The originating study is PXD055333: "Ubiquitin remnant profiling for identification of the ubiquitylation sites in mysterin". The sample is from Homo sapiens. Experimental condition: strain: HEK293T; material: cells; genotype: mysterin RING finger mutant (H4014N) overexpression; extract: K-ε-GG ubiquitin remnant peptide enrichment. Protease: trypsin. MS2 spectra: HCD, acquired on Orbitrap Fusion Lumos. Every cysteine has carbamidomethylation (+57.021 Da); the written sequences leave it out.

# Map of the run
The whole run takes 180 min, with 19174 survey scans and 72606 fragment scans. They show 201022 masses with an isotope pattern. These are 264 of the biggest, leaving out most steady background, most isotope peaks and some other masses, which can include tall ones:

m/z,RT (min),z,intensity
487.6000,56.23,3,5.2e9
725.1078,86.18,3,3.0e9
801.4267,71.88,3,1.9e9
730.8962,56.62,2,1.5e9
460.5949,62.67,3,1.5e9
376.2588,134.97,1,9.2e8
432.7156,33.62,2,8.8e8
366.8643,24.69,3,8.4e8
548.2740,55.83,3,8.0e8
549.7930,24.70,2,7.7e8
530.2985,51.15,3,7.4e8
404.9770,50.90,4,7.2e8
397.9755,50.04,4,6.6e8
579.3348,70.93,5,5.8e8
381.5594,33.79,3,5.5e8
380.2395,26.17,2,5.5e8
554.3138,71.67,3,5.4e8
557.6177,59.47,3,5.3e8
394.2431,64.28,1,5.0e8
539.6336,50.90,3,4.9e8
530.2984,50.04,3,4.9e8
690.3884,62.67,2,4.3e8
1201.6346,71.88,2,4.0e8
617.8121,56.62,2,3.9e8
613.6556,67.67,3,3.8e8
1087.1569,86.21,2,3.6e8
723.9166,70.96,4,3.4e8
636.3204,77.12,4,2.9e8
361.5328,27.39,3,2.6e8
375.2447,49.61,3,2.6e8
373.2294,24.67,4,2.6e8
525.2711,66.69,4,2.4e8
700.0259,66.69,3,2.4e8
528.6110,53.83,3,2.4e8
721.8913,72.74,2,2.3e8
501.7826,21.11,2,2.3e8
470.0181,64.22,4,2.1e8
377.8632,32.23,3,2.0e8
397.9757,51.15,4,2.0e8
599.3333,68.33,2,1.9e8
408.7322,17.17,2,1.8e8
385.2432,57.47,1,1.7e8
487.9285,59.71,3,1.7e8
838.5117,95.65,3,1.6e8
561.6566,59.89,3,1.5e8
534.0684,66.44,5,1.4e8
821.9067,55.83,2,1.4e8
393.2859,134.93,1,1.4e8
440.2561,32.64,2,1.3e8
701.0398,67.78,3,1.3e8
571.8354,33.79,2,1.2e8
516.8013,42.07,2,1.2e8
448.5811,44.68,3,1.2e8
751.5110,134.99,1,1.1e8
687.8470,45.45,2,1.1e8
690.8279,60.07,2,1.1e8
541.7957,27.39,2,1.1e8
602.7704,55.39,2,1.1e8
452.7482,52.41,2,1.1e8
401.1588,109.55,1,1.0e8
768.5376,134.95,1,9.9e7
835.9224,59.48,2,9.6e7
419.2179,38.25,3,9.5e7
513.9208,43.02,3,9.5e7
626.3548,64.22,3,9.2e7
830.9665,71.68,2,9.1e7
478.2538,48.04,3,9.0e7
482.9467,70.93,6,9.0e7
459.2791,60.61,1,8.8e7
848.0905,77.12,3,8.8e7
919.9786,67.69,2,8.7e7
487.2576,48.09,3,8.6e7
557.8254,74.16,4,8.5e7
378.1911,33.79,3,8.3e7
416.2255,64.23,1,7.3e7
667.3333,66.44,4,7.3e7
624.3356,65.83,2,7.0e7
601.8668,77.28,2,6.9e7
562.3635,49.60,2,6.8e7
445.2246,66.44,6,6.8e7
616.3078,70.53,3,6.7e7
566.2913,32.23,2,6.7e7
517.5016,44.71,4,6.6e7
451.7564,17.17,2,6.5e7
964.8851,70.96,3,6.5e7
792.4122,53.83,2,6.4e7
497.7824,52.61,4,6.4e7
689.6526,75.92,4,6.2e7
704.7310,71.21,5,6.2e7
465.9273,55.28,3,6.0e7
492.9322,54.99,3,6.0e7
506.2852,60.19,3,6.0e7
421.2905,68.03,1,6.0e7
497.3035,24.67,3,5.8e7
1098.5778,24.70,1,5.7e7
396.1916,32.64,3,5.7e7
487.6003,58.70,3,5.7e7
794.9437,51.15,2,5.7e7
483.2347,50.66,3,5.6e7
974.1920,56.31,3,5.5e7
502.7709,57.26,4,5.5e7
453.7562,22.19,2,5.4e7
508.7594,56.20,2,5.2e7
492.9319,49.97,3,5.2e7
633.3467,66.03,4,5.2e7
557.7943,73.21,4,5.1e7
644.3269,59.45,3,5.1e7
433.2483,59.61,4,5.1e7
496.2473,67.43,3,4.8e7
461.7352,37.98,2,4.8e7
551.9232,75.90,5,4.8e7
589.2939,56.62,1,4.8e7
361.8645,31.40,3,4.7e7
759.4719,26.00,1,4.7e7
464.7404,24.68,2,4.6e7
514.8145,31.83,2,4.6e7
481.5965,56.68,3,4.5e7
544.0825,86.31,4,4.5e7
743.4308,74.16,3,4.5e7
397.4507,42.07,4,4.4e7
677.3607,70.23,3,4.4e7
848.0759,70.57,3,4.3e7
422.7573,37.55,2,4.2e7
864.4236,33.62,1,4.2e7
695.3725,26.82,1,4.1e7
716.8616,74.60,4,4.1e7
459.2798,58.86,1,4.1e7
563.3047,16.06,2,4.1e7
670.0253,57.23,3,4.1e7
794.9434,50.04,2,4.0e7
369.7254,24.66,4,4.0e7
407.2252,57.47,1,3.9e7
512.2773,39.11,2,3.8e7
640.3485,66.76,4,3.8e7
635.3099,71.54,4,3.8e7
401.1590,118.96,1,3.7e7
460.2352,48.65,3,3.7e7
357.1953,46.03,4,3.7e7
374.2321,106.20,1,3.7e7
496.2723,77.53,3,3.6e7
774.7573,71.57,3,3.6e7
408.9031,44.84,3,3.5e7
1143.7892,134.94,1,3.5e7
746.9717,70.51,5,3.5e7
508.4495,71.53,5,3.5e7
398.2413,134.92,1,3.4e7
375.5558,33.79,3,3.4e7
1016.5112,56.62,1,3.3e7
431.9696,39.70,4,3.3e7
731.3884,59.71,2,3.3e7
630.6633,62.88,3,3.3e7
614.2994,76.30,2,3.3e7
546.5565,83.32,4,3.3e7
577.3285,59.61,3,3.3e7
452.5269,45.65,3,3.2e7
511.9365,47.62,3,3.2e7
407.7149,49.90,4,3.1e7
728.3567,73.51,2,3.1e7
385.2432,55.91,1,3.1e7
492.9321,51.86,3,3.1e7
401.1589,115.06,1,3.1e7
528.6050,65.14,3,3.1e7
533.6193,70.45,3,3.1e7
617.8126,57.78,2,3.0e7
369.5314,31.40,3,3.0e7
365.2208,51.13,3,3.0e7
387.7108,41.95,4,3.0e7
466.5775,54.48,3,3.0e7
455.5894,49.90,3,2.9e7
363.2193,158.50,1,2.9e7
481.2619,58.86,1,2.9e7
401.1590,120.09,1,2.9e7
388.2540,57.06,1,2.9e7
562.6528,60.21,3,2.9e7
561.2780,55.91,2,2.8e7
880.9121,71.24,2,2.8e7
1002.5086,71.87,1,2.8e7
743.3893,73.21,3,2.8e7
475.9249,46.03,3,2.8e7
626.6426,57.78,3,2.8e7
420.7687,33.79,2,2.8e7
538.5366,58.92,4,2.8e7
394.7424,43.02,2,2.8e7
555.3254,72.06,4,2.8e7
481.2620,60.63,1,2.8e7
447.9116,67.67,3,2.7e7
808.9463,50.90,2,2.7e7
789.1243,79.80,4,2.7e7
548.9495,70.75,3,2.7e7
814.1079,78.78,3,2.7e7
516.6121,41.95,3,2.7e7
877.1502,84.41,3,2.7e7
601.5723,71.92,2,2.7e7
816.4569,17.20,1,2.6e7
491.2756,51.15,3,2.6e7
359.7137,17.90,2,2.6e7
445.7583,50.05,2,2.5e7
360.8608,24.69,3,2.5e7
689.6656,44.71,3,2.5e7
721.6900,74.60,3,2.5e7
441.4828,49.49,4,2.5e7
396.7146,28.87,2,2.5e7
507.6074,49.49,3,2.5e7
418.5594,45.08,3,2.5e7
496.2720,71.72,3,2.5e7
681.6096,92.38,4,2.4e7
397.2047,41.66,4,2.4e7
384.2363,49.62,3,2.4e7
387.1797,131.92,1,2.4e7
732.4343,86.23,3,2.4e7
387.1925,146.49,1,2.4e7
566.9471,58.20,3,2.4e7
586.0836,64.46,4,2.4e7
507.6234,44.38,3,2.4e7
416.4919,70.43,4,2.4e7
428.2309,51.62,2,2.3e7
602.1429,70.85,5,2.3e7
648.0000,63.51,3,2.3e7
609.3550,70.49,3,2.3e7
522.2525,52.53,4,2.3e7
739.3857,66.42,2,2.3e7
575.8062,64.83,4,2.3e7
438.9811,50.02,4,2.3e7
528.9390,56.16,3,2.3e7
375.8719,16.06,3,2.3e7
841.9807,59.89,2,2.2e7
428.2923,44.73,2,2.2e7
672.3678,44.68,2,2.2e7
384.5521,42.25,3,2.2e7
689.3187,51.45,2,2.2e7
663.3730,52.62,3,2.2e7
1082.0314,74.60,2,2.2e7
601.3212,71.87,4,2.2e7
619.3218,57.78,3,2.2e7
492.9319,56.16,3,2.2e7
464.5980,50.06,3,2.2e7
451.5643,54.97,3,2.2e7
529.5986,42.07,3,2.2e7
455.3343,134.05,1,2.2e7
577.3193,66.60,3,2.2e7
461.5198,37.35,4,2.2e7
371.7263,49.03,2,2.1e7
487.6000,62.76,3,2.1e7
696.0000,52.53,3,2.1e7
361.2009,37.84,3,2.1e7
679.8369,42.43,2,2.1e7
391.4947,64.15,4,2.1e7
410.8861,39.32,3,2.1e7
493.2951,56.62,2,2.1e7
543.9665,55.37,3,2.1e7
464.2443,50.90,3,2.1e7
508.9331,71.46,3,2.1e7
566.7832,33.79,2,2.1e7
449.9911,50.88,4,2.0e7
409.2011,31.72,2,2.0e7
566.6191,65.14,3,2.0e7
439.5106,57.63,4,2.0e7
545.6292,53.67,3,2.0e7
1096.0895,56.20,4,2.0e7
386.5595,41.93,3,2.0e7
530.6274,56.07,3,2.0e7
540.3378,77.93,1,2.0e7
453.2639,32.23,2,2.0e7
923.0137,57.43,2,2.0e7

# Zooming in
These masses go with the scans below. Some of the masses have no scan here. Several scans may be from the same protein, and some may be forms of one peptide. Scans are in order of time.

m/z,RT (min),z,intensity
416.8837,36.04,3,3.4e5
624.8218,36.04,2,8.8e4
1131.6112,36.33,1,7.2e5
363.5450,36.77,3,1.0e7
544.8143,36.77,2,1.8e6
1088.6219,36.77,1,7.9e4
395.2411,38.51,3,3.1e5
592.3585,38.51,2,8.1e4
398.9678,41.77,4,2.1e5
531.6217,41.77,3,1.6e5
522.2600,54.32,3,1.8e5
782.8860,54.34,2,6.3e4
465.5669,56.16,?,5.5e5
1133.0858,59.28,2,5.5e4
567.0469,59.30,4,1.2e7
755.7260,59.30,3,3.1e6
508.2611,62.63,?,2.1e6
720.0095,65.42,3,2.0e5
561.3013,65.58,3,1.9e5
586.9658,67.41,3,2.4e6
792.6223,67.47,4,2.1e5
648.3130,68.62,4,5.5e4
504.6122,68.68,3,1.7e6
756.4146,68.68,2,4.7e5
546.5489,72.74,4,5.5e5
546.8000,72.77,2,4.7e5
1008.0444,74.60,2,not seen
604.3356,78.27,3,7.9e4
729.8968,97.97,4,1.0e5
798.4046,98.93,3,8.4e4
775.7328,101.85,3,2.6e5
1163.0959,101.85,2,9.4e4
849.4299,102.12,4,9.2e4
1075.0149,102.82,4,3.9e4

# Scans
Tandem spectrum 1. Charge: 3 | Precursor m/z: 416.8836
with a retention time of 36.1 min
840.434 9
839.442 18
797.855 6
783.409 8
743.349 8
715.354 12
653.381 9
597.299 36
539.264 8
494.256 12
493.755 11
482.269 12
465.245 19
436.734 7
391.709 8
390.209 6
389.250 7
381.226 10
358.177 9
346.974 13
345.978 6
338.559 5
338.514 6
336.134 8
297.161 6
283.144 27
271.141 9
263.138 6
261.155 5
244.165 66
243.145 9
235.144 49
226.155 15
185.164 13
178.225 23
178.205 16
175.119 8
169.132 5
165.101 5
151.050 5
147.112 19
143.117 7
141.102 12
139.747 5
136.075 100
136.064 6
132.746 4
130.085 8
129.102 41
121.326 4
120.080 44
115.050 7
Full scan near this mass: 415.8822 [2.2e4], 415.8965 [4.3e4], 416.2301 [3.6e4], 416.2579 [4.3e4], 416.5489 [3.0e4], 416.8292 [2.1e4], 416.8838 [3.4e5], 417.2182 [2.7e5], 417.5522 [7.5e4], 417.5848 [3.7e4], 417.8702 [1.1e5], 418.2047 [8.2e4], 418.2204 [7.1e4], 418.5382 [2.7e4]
Interpretation: VYFK[+114.0429]DTHPK (0.99)
Source protein: NADH-cytochrome b5 reductase 3 (CYB5R3, P00387)
Assignments: y1 (147.11), y2 (244.17), y3 (381.23), y4 (482.27), y5 (597.30), y6 (839.44), y7^2 (493.76), b2 (263.14), y1-H2O (129.10), y1-NH3 (130.09), y2-H2O (226.16), y4-NH3 (465.25), a2 (235.14), immonium F (120.08), immonium Y (136.08), y7^2+i (494.26)

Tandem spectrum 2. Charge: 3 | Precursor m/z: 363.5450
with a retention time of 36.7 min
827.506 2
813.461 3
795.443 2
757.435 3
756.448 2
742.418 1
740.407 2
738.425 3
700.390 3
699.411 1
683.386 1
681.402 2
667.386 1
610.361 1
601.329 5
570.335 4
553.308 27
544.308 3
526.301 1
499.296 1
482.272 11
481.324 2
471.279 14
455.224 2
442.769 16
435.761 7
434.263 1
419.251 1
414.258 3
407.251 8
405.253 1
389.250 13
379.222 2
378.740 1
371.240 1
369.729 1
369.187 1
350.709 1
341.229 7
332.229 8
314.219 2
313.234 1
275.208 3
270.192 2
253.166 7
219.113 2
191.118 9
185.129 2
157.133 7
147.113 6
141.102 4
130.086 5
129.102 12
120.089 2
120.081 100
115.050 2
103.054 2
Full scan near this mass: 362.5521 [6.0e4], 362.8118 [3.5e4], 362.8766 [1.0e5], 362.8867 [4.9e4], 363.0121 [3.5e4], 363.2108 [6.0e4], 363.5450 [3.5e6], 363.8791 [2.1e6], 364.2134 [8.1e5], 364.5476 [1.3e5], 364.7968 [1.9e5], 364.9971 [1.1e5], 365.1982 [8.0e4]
Interpretation: FAIRPDK[+114.0429]K (0.99)
Source protein: NADH-cytochrome b5 reductase 3 (CYB5R3, P00387)
Assignments: y1 (147.11), y2 (389.25), y4 (601.33), y5 (757.44), y5^2 (379.22), y6^2 (435.76), y7^2 (471.28), b2 (219.11), y1-H2O (129.10), y1-NH3 (130.09), y2-H2O (371.24), y5-NH3 (740.41), a2 (191.12), int. AI-CO (157.13), int. AI (185.13), int. IR (270.19), int. AIR (341.23), int. RPD (369.19), int. PDK[+114.0429] (455.22), int. IRPD (482.27), immonium F (120.08)

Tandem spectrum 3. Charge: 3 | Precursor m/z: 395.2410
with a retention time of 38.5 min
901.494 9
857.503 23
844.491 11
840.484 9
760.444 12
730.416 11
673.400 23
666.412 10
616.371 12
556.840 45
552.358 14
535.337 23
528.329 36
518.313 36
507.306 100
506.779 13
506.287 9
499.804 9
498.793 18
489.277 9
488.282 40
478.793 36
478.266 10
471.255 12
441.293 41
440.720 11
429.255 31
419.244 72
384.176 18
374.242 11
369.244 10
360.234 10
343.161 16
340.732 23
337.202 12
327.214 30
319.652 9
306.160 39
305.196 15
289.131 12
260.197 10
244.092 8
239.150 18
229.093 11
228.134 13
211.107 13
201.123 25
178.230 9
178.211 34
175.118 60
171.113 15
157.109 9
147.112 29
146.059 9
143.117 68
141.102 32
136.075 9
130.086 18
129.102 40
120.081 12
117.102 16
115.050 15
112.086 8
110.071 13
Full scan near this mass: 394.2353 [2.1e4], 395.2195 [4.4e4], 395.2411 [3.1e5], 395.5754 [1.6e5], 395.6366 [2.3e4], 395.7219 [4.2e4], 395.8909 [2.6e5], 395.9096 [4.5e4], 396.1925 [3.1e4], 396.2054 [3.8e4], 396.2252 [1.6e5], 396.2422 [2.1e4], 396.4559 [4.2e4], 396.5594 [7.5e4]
Interpretation: AVRPK[+114.0429]VLMR (0.99)
Source protein: Large ribosomal subunit protein eL34 (RPL34, P49207)
Assignments: y1 (175.12), y2 (306.16), y3 (419.24), y4 (518.31), y5 (760.44), y6 (857.50), y6^2 (429.26), y7^2 (507.31), y8^2 (556.84), b2 (171.11), b3 (327.21), y1-H2O (157.11), y2-NH3 (289.13), y6-NH3 (840.48), y7-NH3^2 (498.79), a2 (143.12), immonium R-NH3 (112.09)

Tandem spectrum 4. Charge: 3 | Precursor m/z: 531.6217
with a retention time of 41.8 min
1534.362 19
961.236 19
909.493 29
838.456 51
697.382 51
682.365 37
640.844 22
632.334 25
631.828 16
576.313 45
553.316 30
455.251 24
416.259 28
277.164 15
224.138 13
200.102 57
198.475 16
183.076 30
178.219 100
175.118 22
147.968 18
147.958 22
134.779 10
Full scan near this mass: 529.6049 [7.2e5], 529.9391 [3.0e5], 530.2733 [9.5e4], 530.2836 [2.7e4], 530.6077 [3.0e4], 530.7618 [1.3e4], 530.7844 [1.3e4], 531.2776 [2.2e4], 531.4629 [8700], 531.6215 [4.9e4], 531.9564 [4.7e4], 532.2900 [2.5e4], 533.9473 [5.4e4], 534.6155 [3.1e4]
Interpretation: AQLEK[+114.0429]AGVEHQLR (0.99)
Source protein: Aurora kinase A (AURKA, O14965)
Assignments: y1 (175.12), y3 (416.26), y4 (553.32), y4^2 (277.16), y5 (682.37), y7 (838.46), y8 (909.49), y8^2 (455.25), y9^2 (576.31), y10^2 (640.84), y11^2 (697.38), b2 (200.10), y10-H2O^2 (631.83), y10-NH3^2 (632.33), b2-NH3 (183.08)

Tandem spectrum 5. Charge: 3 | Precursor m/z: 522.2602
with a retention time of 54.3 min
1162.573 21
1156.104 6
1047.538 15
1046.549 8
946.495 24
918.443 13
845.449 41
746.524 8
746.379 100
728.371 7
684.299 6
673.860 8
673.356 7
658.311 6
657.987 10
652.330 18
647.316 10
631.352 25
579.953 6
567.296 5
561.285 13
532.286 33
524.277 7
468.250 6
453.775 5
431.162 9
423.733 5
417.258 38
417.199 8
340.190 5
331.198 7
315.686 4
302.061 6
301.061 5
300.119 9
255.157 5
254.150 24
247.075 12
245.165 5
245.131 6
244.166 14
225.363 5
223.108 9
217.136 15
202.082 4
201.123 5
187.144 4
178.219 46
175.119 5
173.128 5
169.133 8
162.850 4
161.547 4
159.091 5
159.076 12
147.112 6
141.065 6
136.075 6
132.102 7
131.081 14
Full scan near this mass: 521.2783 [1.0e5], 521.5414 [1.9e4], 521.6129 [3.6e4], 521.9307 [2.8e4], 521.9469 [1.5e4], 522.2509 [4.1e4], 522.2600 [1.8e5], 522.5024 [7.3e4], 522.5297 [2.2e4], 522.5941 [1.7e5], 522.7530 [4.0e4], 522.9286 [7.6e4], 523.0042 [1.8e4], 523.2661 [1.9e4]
Interpretation: GTIMDTTVDVDK[+114.0429]R (0.99)
Source protein: Dehydrogenase/reductase SDR family member 7B (DHRS7B, Q6IAN0)
Assignments: y1 (175.12), y2 (417.26), y3 (532.29), y4 (631.35), y5 (746.38), y6 (845.45), y7 (946.50), y8 (1047.54), y8^2 (524.28), y9 (1162.57), y10^2 (647.32), b2 (159.08), y5-H2O (728.37), b2-H2O (141.07), b3-H2O (254.15), a2 (131.08), a3 (244.17), int. TV-CO (173.13), int. TV (201.12), int. IM-CO (217.14), int. IM (245.13), int. MD (247.08), int. DTTV (417.20)
Probable co-eluting peptide: GGSGSHNWGTVKDELTESPK [z=4] - y1 (147.11), b3 (202.08), y3 (331.20), y5 (561.29), y8 (918.44)

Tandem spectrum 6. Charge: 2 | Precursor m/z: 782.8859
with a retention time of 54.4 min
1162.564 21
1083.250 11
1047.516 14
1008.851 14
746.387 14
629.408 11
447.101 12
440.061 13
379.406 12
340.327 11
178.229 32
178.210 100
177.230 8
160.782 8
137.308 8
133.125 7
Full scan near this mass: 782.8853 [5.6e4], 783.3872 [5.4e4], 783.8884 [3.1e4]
Interpretation: GTIMDTTVDVDK[+114.0429]R (0.60)
Source protein: Dehydrogenase/reductase SDR family member 7B (DHRS7B, Q6IAN0), if the peptide is right
Assignments: y5 (746.39), y9 (1162.56)

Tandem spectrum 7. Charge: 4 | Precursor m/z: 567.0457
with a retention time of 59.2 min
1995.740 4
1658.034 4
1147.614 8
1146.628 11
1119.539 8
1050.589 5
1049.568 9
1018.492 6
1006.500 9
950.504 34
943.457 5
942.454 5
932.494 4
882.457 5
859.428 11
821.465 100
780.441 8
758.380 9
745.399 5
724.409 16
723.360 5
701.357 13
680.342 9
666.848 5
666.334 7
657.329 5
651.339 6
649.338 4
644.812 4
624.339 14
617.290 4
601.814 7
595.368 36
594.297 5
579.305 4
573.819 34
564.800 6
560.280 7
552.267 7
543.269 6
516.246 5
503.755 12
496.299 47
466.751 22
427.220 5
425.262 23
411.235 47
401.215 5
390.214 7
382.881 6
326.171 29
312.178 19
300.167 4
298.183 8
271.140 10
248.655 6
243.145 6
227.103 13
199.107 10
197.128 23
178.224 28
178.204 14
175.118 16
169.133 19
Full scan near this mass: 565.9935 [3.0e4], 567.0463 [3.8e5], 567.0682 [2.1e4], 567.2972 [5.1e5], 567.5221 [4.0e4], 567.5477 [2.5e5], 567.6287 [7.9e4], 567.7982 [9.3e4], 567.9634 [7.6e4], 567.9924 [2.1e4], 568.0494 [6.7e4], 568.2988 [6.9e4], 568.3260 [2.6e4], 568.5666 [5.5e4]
Interpretation: YVQQEKQNTASLSK[+114.0429]VNASR (0.90)
Source protein: Mitogen-activated protein kinase kinase kinase 19 (MAP3K19, Q56UN5)
Assignments: y1 (175.12), y10 (1146.63), y10^2 (573.82), y10^3 (382.88), y11^2 (624.34), y13^2 (745.40), y18^3 (701.36), b8 (1018.49), b9 (1119.54), b9^2 (560.28), y10-H2O^2 (564.80), b6-H2O (758.38)

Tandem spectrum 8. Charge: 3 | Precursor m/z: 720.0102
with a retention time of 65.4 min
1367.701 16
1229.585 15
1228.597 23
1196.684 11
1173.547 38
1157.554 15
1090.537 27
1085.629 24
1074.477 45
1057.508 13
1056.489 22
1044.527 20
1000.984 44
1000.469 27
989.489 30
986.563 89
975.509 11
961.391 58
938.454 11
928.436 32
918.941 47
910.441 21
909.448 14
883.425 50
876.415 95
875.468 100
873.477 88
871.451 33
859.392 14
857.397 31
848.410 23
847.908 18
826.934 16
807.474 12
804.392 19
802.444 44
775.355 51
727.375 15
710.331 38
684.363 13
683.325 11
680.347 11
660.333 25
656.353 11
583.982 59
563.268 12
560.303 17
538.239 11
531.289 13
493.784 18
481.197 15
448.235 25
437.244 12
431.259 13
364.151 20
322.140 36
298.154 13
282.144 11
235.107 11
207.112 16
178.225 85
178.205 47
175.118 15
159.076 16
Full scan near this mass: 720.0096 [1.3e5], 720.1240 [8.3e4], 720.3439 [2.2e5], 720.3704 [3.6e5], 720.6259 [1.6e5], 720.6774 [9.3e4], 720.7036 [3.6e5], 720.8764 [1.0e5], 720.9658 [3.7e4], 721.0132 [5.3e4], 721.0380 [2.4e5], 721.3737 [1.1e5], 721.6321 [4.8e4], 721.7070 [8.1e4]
Interpretation: SAYAASK[+114.0429]HATQAFFDCLR (0.99)
Source protein: Dehydrogenase/reductase SDR family member 7B (DHRS7B, Q6IAN0)
Assignments: y1 (175.12), y3 (448.24), y4 (563.27), y5 (710.33), y6 (857.40), y7 (928.44), y8 (1056.49), y9 (1157.55), y10 (1228.60), y11^2 (683.33), y12^2 (804.39), y13^2 (847.91), y14^2 (883.43), y15^2 (918.94), y16^2 (1000.47), b2 (159.08), b3 (322.14), y13^2+i (848.41)

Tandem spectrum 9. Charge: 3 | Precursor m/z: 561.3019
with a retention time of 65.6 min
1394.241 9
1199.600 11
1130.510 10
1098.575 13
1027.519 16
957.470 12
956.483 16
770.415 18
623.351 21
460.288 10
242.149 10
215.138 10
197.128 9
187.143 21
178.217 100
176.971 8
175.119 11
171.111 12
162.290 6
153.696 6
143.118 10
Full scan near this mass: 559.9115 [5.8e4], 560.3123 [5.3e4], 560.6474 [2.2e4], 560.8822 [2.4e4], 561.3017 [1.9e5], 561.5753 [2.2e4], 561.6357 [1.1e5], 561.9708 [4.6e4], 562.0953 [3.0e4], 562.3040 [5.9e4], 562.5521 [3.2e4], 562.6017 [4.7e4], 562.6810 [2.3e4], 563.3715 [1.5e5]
Interpretation: VAALQTAADAFYK[+114.0429]AK (0.98)
Source protein: Vacuolar protein sorting-associated protein 16 homolog (VPS16, Q9H269)
Assignments: y3 (460.29), y4 (623.35), y5 (770.42), y7 (956.48), y8 (1027.52), y10 (1199.60), b2 (171.11), b3 (242.15), a2 (143.12)

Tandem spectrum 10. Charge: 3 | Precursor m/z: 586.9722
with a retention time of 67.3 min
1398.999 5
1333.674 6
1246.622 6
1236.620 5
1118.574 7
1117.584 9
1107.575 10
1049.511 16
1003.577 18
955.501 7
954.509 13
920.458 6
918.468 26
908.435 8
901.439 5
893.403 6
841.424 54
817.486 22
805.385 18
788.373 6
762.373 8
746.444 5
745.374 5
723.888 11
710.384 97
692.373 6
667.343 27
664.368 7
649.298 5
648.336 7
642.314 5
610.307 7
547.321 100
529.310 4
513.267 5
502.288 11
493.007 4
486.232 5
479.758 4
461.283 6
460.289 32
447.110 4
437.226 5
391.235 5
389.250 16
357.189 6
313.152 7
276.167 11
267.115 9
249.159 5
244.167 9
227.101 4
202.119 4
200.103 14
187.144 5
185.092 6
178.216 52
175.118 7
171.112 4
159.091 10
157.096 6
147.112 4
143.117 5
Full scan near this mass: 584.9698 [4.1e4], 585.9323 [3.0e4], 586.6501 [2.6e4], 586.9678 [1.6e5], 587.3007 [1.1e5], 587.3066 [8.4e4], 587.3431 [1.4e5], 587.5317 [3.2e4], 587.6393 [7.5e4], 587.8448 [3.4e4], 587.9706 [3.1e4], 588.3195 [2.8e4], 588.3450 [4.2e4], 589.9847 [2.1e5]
Interpretation: [+42.0106]-AAQIPESDQIK[+114.0429]QFK (0.60); else [+42.0106]-AAQIPESDQIKQFK[+114.0429] (0.30)
The peaks do not settle the modification site.
Source protein: Mitochondrial import inner membrane translocase subunit Tim9 (TIMM9, Q9Y5J7)
Assignments, taking the likeliest candidate: y1 (147.11), y4 (664.37), y8 (1107.58), y9 (1236.62), y10 (1333.67), y10^2 (667.34), y11^2 (723.89), b2 (185.09), b3 (313.15), y9-NH3^2 (610.31), a2 (157.10)

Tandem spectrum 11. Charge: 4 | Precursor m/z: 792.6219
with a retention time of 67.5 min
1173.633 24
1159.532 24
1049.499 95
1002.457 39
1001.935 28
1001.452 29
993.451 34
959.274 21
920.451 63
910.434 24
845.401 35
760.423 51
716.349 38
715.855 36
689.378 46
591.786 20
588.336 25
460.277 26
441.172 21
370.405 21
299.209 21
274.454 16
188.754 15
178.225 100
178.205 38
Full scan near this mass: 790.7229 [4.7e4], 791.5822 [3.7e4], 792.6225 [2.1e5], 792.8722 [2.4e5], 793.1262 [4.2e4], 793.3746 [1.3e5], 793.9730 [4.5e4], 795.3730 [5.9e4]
Interpretation: KAVIK[+114.0429]NADMSEEMQQDSVECATQALEK (0.85)
Source protein: Dynein light chain 1, cytoplasmic (DYNLL1, P63167)
Assignments: y4 (460.28), y5 (588.34), y6 (689.38), y7 (760.42), y8 (920.45), y9 (1049.50), b3 (299.21), b12^2 (715.86), b14^2 (845.40), b17-H2O^2 (1001.45), b17-NH3^2 (1001.94)

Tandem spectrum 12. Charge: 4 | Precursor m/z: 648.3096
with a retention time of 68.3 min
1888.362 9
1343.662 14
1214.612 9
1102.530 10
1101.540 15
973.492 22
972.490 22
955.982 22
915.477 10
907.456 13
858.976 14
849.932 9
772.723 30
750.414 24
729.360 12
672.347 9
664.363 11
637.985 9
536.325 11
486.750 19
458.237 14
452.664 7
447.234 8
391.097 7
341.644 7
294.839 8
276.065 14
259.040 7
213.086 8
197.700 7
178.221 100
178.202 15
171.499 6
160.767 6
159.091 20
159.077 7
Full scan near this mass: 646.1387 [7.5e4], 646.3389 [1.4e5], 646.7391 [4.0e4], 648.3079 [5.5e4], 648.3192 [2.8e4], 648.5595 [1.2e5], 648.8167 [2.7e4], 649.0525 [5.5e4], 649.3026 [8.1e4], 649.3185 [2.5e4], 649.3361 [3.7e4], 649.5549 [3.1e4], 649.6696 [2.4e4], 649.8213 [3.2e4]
Interpretation: DCPDNPHIWLQLEGPK[+114.0429]ENASR (0.90)
Source protein: Protein KHNYN (KHNYN, O15037)
Assignments: y4 (447.23), y7 (915.48), y7^2 (458.24), y8 (972.49), y8^2 (486.75), y9 (1101.54), y10 (1214.61), b2 (276.07), immonium W (159.09), y8+i (973.49)

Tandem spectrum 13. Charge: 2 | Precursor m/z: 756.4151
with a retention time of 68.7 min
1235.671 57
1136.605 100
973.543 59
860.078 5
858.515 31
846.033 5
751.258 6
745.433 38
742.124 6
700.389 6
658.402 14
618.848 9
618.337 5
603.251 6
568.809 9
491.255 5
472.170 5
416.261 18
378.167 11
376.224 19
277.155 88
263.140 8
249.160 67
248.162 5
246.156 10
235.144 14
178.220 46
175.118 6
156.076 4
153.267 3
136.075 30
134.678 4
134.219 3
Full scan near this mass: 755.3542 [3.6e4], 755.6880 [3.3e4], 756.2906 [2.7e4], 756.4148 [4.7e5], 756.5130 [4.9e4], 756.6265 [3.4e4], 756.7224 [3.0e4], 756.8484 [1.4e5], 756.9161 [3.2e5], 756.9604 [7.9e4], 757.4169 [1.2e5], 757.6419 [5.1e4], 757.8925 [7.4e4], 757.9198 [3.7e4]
Interpretation: LYVYDLSK[+114.0429]GLAR (0.99)
Source protein: Desumoylating isopeptidase 1 (DESI1, Q6ICB0)
Assignments: y1 (175.12), y2 (246.16), y4 (416.26), y5 (658.40), y6 (745.43), y7 (858.52), y8 (973.54), y9 (1136.61), y9^2 (568.81), y10 (1235.67), y10^2 (618.34), b2 (277.16), b3 (376.22), a2 (249.16), int. YV-CO (235.14), int. YV (263.14), int. VYD (378.17), immonium Y (136.08)

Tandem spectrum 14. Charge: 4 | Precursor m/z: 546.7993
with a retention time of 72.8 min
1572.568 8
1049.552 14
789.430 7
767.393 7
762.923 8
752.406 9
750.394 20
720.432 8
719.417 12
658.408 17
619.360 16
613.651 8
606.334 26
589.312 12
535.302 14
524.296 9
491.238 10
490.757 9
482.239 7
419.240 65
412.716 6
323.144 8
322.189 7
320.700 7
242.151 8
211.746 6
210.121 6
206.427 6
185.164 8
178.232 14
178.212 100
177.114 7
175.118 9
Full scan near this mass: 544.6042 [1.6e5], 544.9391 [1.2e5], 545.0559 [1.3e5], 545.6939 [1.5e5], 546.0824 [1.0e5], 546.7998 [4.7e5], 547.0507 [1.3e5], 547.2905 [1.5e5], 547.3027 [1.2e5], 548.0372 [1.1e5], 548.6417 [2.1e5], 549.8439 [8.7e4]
Interpretation: QGHIVAISSIQGK[+114.0429]MSIPFR isolated at M+1 (0.99)
Source protein: Dehydrogenase/reductase SDR family member 7B (DHRS7B, Q6IAN0)
Assignments: y1 (175.12), y2 (322.19), y3 (419.24), y3^2 (210.12), y5 (619.36), y6 (750.39), y8 (1049.55), y9^2 (589.31), y13^2 (789.43), b3 (323.14), b5 (535.30), b6 (606.33), b7 (719.42), int. IQ (242.15)

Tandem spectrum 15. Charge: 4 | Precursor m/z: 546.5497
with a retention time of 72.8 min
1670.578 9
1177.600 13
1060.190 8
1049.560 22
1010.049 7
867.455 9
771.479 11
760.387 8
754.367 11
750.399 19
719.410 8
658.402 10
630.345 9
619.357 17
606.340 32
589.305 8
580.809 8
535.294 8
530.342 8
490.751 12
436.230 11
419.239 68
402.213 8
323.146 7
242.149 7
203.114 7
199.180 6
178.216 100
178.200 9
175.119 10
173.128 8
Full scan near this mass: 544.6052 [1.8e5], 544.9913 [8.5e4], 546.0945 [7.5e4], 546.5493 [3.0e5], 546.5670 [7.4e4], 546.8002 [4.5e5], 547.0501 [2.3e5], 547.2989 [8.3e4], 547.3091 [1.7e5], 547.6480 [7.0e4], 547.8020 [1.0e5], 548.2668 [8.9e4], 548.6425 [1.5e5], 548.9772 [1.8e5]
Interpretation: QGHIVAISSIQGK[+114.0429]MSIPFR (0.99)
Source protein: Dehydrogenase/reductase SDR family member 7B (DHRS7B, Q6IAN0)
Assignments: y1 (175.12), y3 (419.24), y5 (619.36), y6 (750.40), y8 (1049.56), y9 (1177.60), y9^2 (589.31), b3 (323.15), b4 (436.23), b5 (535.29), b6 (606.34), b7 (719.41), y3-NH3 (402.21), y9-NH3^2 (580.81), int. IQ (242.15)

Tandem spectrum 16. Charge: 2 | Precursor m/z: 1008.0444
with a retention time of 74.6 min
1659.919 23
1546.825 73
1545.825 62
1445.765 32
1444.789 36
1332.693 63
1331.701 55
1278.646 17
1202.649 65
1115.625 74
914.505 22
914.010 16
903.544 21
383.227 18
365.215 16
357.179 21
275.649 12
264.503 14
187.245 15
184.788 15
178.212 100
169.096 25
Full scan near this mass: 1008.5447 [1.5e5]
Interpretation: STPAITLESPDIK[+114.0429]YPLR (0.99)
Source protein: NADH-cytochrome b5 reductase 3 (CYB5R3, P00387)
Assignments: y6 (903.54), y8 (1115.63), y9 (1202.65), y10 (1331.70), y11 (1444.79), y12 (1545.83), y15^2 (914.01), b4 (357.18), int. PA (169.10), y15^2+i (914.51), y10+i (1332.69), y12+i (1546.83)

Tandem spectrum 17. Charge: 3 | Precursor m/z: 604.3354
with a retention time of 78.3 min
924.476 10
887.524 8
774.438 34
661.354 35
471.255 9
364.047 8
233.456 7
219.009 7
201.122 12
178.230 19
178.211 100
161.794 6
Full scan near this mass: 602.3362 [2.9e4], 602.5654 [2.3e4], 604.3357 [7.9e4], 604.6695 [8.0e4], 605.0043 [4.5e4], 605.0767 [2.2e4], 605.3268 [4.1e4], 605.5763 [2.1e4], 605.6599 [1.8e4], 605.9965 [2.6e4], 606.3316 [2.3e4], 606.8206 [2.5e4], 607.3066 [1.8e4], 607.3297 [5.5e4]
Interpretation: DIK[+114.0429]PENLLLGSAGELK (0.90)
Source protein: Aurora kinase A (AURKA, O14965)
Assignments: y7 (661.35), y8 (774.44), y9 (887.52), b3 (471.26), b7 (924.48), a2 (201.12)

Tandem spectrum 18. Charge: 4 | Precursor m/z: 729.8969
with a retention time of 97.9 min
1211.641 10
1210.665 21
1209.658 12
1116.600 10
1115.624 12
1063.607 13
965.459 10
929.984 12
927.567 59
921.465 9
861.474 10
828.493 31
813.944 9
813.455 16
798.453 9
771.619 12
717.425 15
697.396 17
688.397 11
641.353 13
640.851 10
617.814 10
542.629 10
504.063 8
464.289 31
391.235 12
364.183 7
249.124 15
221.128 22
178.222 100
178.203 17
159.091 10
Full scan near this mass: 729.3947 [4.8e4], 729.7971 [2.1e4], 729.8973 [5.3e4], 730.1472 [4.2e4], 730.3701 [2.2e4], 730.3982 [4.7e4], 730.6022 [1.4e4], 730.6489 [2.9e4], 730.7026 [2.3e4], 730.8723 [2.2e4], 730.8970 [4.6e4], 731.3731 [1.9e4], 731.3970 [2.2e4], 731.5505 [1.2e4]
Interpretation: EK[+114.0429]AASVRPVLDIYSASGMPLASLLWK (0.60)
Source protein: Vacuolar protein sorting-associated protein 16 homolog (VPS16, Q9H269), if the peptide is right
Assignments: y6 (717.43), y8 (927.57), y8^2 (464.29), y10 (1115.62), b11^2 (640.85), b12^2 (697.40), b17^2 (929.98), b4-NH3^2 (249.12), b12-H2O^2 (688.40), b14-NH3^2 (813.94), b17-NH3^2 (921.47), int. IYS (364.18), immonium W (159.09), b11^2+i (641.35)

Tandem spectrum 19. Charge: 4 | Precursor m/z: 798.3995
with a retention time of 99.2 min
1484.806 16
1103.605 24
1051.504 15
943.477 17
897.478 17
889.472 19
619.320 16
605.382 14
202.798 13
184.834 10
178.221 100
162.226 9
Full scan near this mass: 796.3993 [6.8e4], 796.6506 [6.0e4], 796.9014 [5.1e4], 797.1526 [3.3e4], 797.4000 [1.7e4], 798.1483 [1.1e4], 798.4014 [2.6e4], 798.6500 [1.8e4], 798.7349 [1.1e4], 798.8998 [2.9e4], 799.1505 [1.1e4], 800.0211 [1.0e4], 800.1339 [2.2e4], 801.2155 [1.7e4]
Interpretation: KFCTTGIDGAMTIWDFK[+114.0429]TLESSIQGLR isolated at M+1 (0.45); else K[+114.0429]FCTTGIDGAMTIWDFKTLESSIQGLR isolated at M+1 (0.10)
The peaks do not settle the modification site.
Source protein: Actin-related protein 2/3 complex subunit 1A (ARPC1A, Q92747), if the peptide is right
Assignments, taking the likeliest candidate: y8 (889.47), y10 (1103.61), y14^2 (897.48), b10 (1051.50)

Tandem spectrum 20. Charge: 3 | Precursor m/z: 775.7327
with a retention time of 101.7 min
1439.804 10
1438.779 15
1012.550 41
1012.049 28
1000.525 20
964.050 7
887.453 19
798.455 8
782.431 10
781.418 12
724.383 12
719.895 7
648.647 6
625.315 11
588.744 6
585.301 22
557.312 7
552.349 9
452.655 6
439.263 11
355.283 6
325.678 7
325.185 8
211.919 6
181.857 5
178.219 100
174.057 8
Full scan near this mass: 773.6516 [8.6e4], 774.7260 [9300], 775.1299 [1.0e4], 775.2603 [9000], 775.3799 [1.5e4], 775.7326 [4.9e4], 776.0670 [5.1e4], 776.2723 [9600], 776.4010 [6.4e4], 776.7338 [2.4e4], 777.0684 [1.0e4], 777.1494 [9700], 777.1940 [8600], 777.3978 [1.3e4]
Interpretation: [+42.0106]-MEPPNLYPVK[+114.0429]LYVYDLSK (0.90)
Source protein: Desumoylating isopeptidase 1 (DESI1, Q6ICB0)
Assignments: y5 (625.32), y6 (724.38), y7 (887.45), y8 (1000.53), y11 (1438.78), y11^2 (719.90), y16^2 (1012.05), b1 (174.06), int. PNL (325.19), int. PVK[+114.0429] (439.26), int. PVK[+114.0429]L (552.35), int. PPNLY (585.30), y16^2+i (1012.55)

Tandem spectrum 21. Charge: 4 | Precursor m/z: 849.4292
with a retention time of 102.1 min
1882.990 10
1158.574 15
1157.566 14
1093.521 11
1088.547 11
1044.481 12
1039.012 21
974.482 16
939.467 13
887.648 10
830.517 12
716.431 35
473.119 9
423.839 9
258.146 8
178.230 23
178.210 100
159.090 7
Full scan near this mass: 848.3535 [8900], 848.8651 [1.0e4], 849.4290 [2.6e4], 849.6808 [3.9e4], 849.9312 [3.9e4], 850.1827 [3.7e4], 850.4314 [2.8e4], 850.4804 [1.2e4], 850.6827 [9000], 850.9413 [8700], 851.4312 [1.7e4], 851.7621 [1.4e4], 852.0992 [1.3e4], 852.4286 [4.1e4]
Interpretation: KPDQPYEWLSYK[+114.0429]QVAELSECIGSALIQK (0.60)
Source protein: Long-chain-fatty-acid--CoA ligase 1 (ACSL1, P33121), if the peptide is right
Assignments: y7 (716.43), b8 (1044.48), b9 (1157.57), b15^2 (974.48), b16^2 (1039.01), y2-NH3 (258.15), immonium W (159.09), b9+i (1158.57)

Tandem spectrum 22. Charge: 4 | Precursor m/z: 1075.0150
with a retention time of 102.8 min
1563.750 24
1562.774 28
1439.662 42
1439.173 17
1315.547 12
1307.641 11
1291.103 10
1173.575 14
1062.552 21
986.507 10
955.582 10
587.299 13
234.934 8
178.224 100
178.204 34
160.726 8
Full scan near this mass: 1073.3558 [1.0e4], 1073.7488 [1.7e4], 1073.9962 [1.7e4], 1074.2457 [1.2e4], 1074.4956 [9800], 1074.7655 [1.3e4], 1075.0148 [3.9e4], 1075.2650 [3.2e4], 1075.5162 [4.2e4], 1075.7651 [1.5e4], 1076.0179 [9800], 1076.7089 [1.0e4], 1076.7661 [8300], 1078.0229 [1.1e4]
Interpretation: no confident match

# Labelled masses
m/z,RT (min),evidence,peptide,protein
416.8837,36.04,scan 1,VYFK[+114.0429]DTHPK,CYB5R3
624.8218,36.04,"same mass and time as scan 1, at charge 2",VYFK[+114.0429]DTHPK,CYB5R3
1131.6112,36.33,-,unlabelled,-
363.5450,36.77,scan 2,FAIRPDK[+114.0429]K,CYB5R3
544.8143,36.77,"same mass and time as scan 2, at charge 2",FAIRPDK[+114.0429]K,CYB5R3
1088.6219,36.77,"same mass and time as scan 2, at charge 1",FAIRPDK[+114.0429]K,CYB5R3
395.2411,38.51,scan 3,AVRPK[+114.0429]VLMR,RPL34
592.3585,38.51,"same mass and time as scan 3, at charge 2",AVRPK[+114.0429]VLMR,RPL34
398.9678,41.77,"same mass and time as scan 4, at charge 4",AQLEK[+114.0429]AGVEHQLR,AURKA
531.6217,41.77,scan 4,AQLEK[+114.0429]AGVEHQLR,AURKA
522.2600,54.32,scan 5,GTIMDTTVDVDK[+114.0429]R,DHRS7B
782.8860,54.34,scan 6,GTIMDTTVDVDK[+114.0429]R (uncertain),"DHRS7B, if the peptide is right"
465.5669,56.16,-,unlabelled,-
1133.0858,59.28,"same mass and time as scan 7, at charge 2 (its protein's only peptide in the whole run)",YVQQEKQNTASLSK[+114.0429]VNASR,MAP3K19 (rests on one peptide)
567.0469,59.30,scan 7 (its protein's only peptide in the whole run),YVQQEKQNTASLSK[+114.0429]VNASR,MAP3K19 (rests on one peptide)
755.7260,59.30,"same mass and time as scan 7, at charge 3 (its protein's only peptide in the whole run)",YVQQEKQNTASLSK[+114.0429]VNASR,MAP3K19 (rests on one peptide)
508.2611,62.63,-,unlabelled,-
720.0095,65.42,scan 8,SAYAASK[+114.0429]HATQAFFDCLR,DHRS7B
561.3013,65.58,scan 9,VAALQTAADAFYK[+114.0429]AK,VPS16
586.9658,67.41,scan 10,[+42.0106]-AAQIPESDQIK[+114.0429]QFK (site uncertain),TIMM9
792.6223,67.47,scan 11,KAVIK[+114.0429]NADMSEEMQQDSVECATQALEK,DYNLL1
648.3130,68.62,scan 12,DCPDNPHIWLQLEGPK[+114.0429]ENASR,KHNYN
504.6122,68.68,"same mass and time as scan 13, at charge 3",LYVYDLSK[+114.0429]GLAR,DESI1
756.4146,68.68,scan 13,LYVYDLSK[+114.0429]GLAR,DESI1
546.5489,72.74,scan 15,QGHIVAISSIQGK[+114.0429]MSIPFR,DHRS7B
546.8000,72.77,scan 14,QGHIVAISSIQGK[+114.0429]MSIPFR isolated at M+1,DHRS7B
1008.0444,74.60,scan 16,STPAITLESPDIK[+114.0429]YPLR,CYB5R3
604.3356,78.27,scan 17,DIK[+114.0429]PENLLLGSAGELK,AURKA
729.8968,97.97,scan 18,EK[+114.0429]AASVRPVLDIYSASGMPLASLLWK (uncertain),"VPS16, if the peptide is right"
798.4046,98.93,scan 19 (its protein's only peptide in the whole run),KFCTTGIDGAMTIWDFK[+114.0429]TLESSIQGLR isolated at M+1 (only a guess),"ARPC1A, if the peptide is right (rests on one peptide)"
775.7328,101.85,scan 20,[+42.0106]-MEPPNLYPVK[+114.0429]LYVYDLSK,DESI1
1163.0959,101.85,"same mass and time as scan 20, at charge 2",[+42.0106]-MEPPNLYPVK[+114.0429]LYVYDLSK,DESI1
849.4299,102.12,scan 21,KPDQPYEWLSYK[+114.0429]QVAELSECIGSALIQK (uncertain),"ACSL1, if the peptide is right"
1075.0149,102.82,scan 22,unlabelled,-

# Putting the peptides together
- Scans 1, 2 and 16: 3 peptides of NADH-cytochrome b5 reductase 3 (CYB5R3, P00387). These scans cover residues 30-46, 112-120 and 157-164 of its 301 residues.
- Scans 4 and 17: 2 peptides of Aurora kinase A (AURKA, O14965). These scans cover residues 167-179 and 256-271 of its 403 residues.
- Scans 5, 8, 14 and 15: 3 peptides of Dehydrogenase/reductase SDR family member 7B (DHRS7B, Q6IAN0). These scans cover residues 149-161 and 186-222 of its 325 residues. Scan 6 may belong here too.
- Scans 13 and 20: 2 peptides of Desumoylating isopeptidase 1 (DESI1, Q6ICB0). These scans cover residues 1-22 of its 168 residues.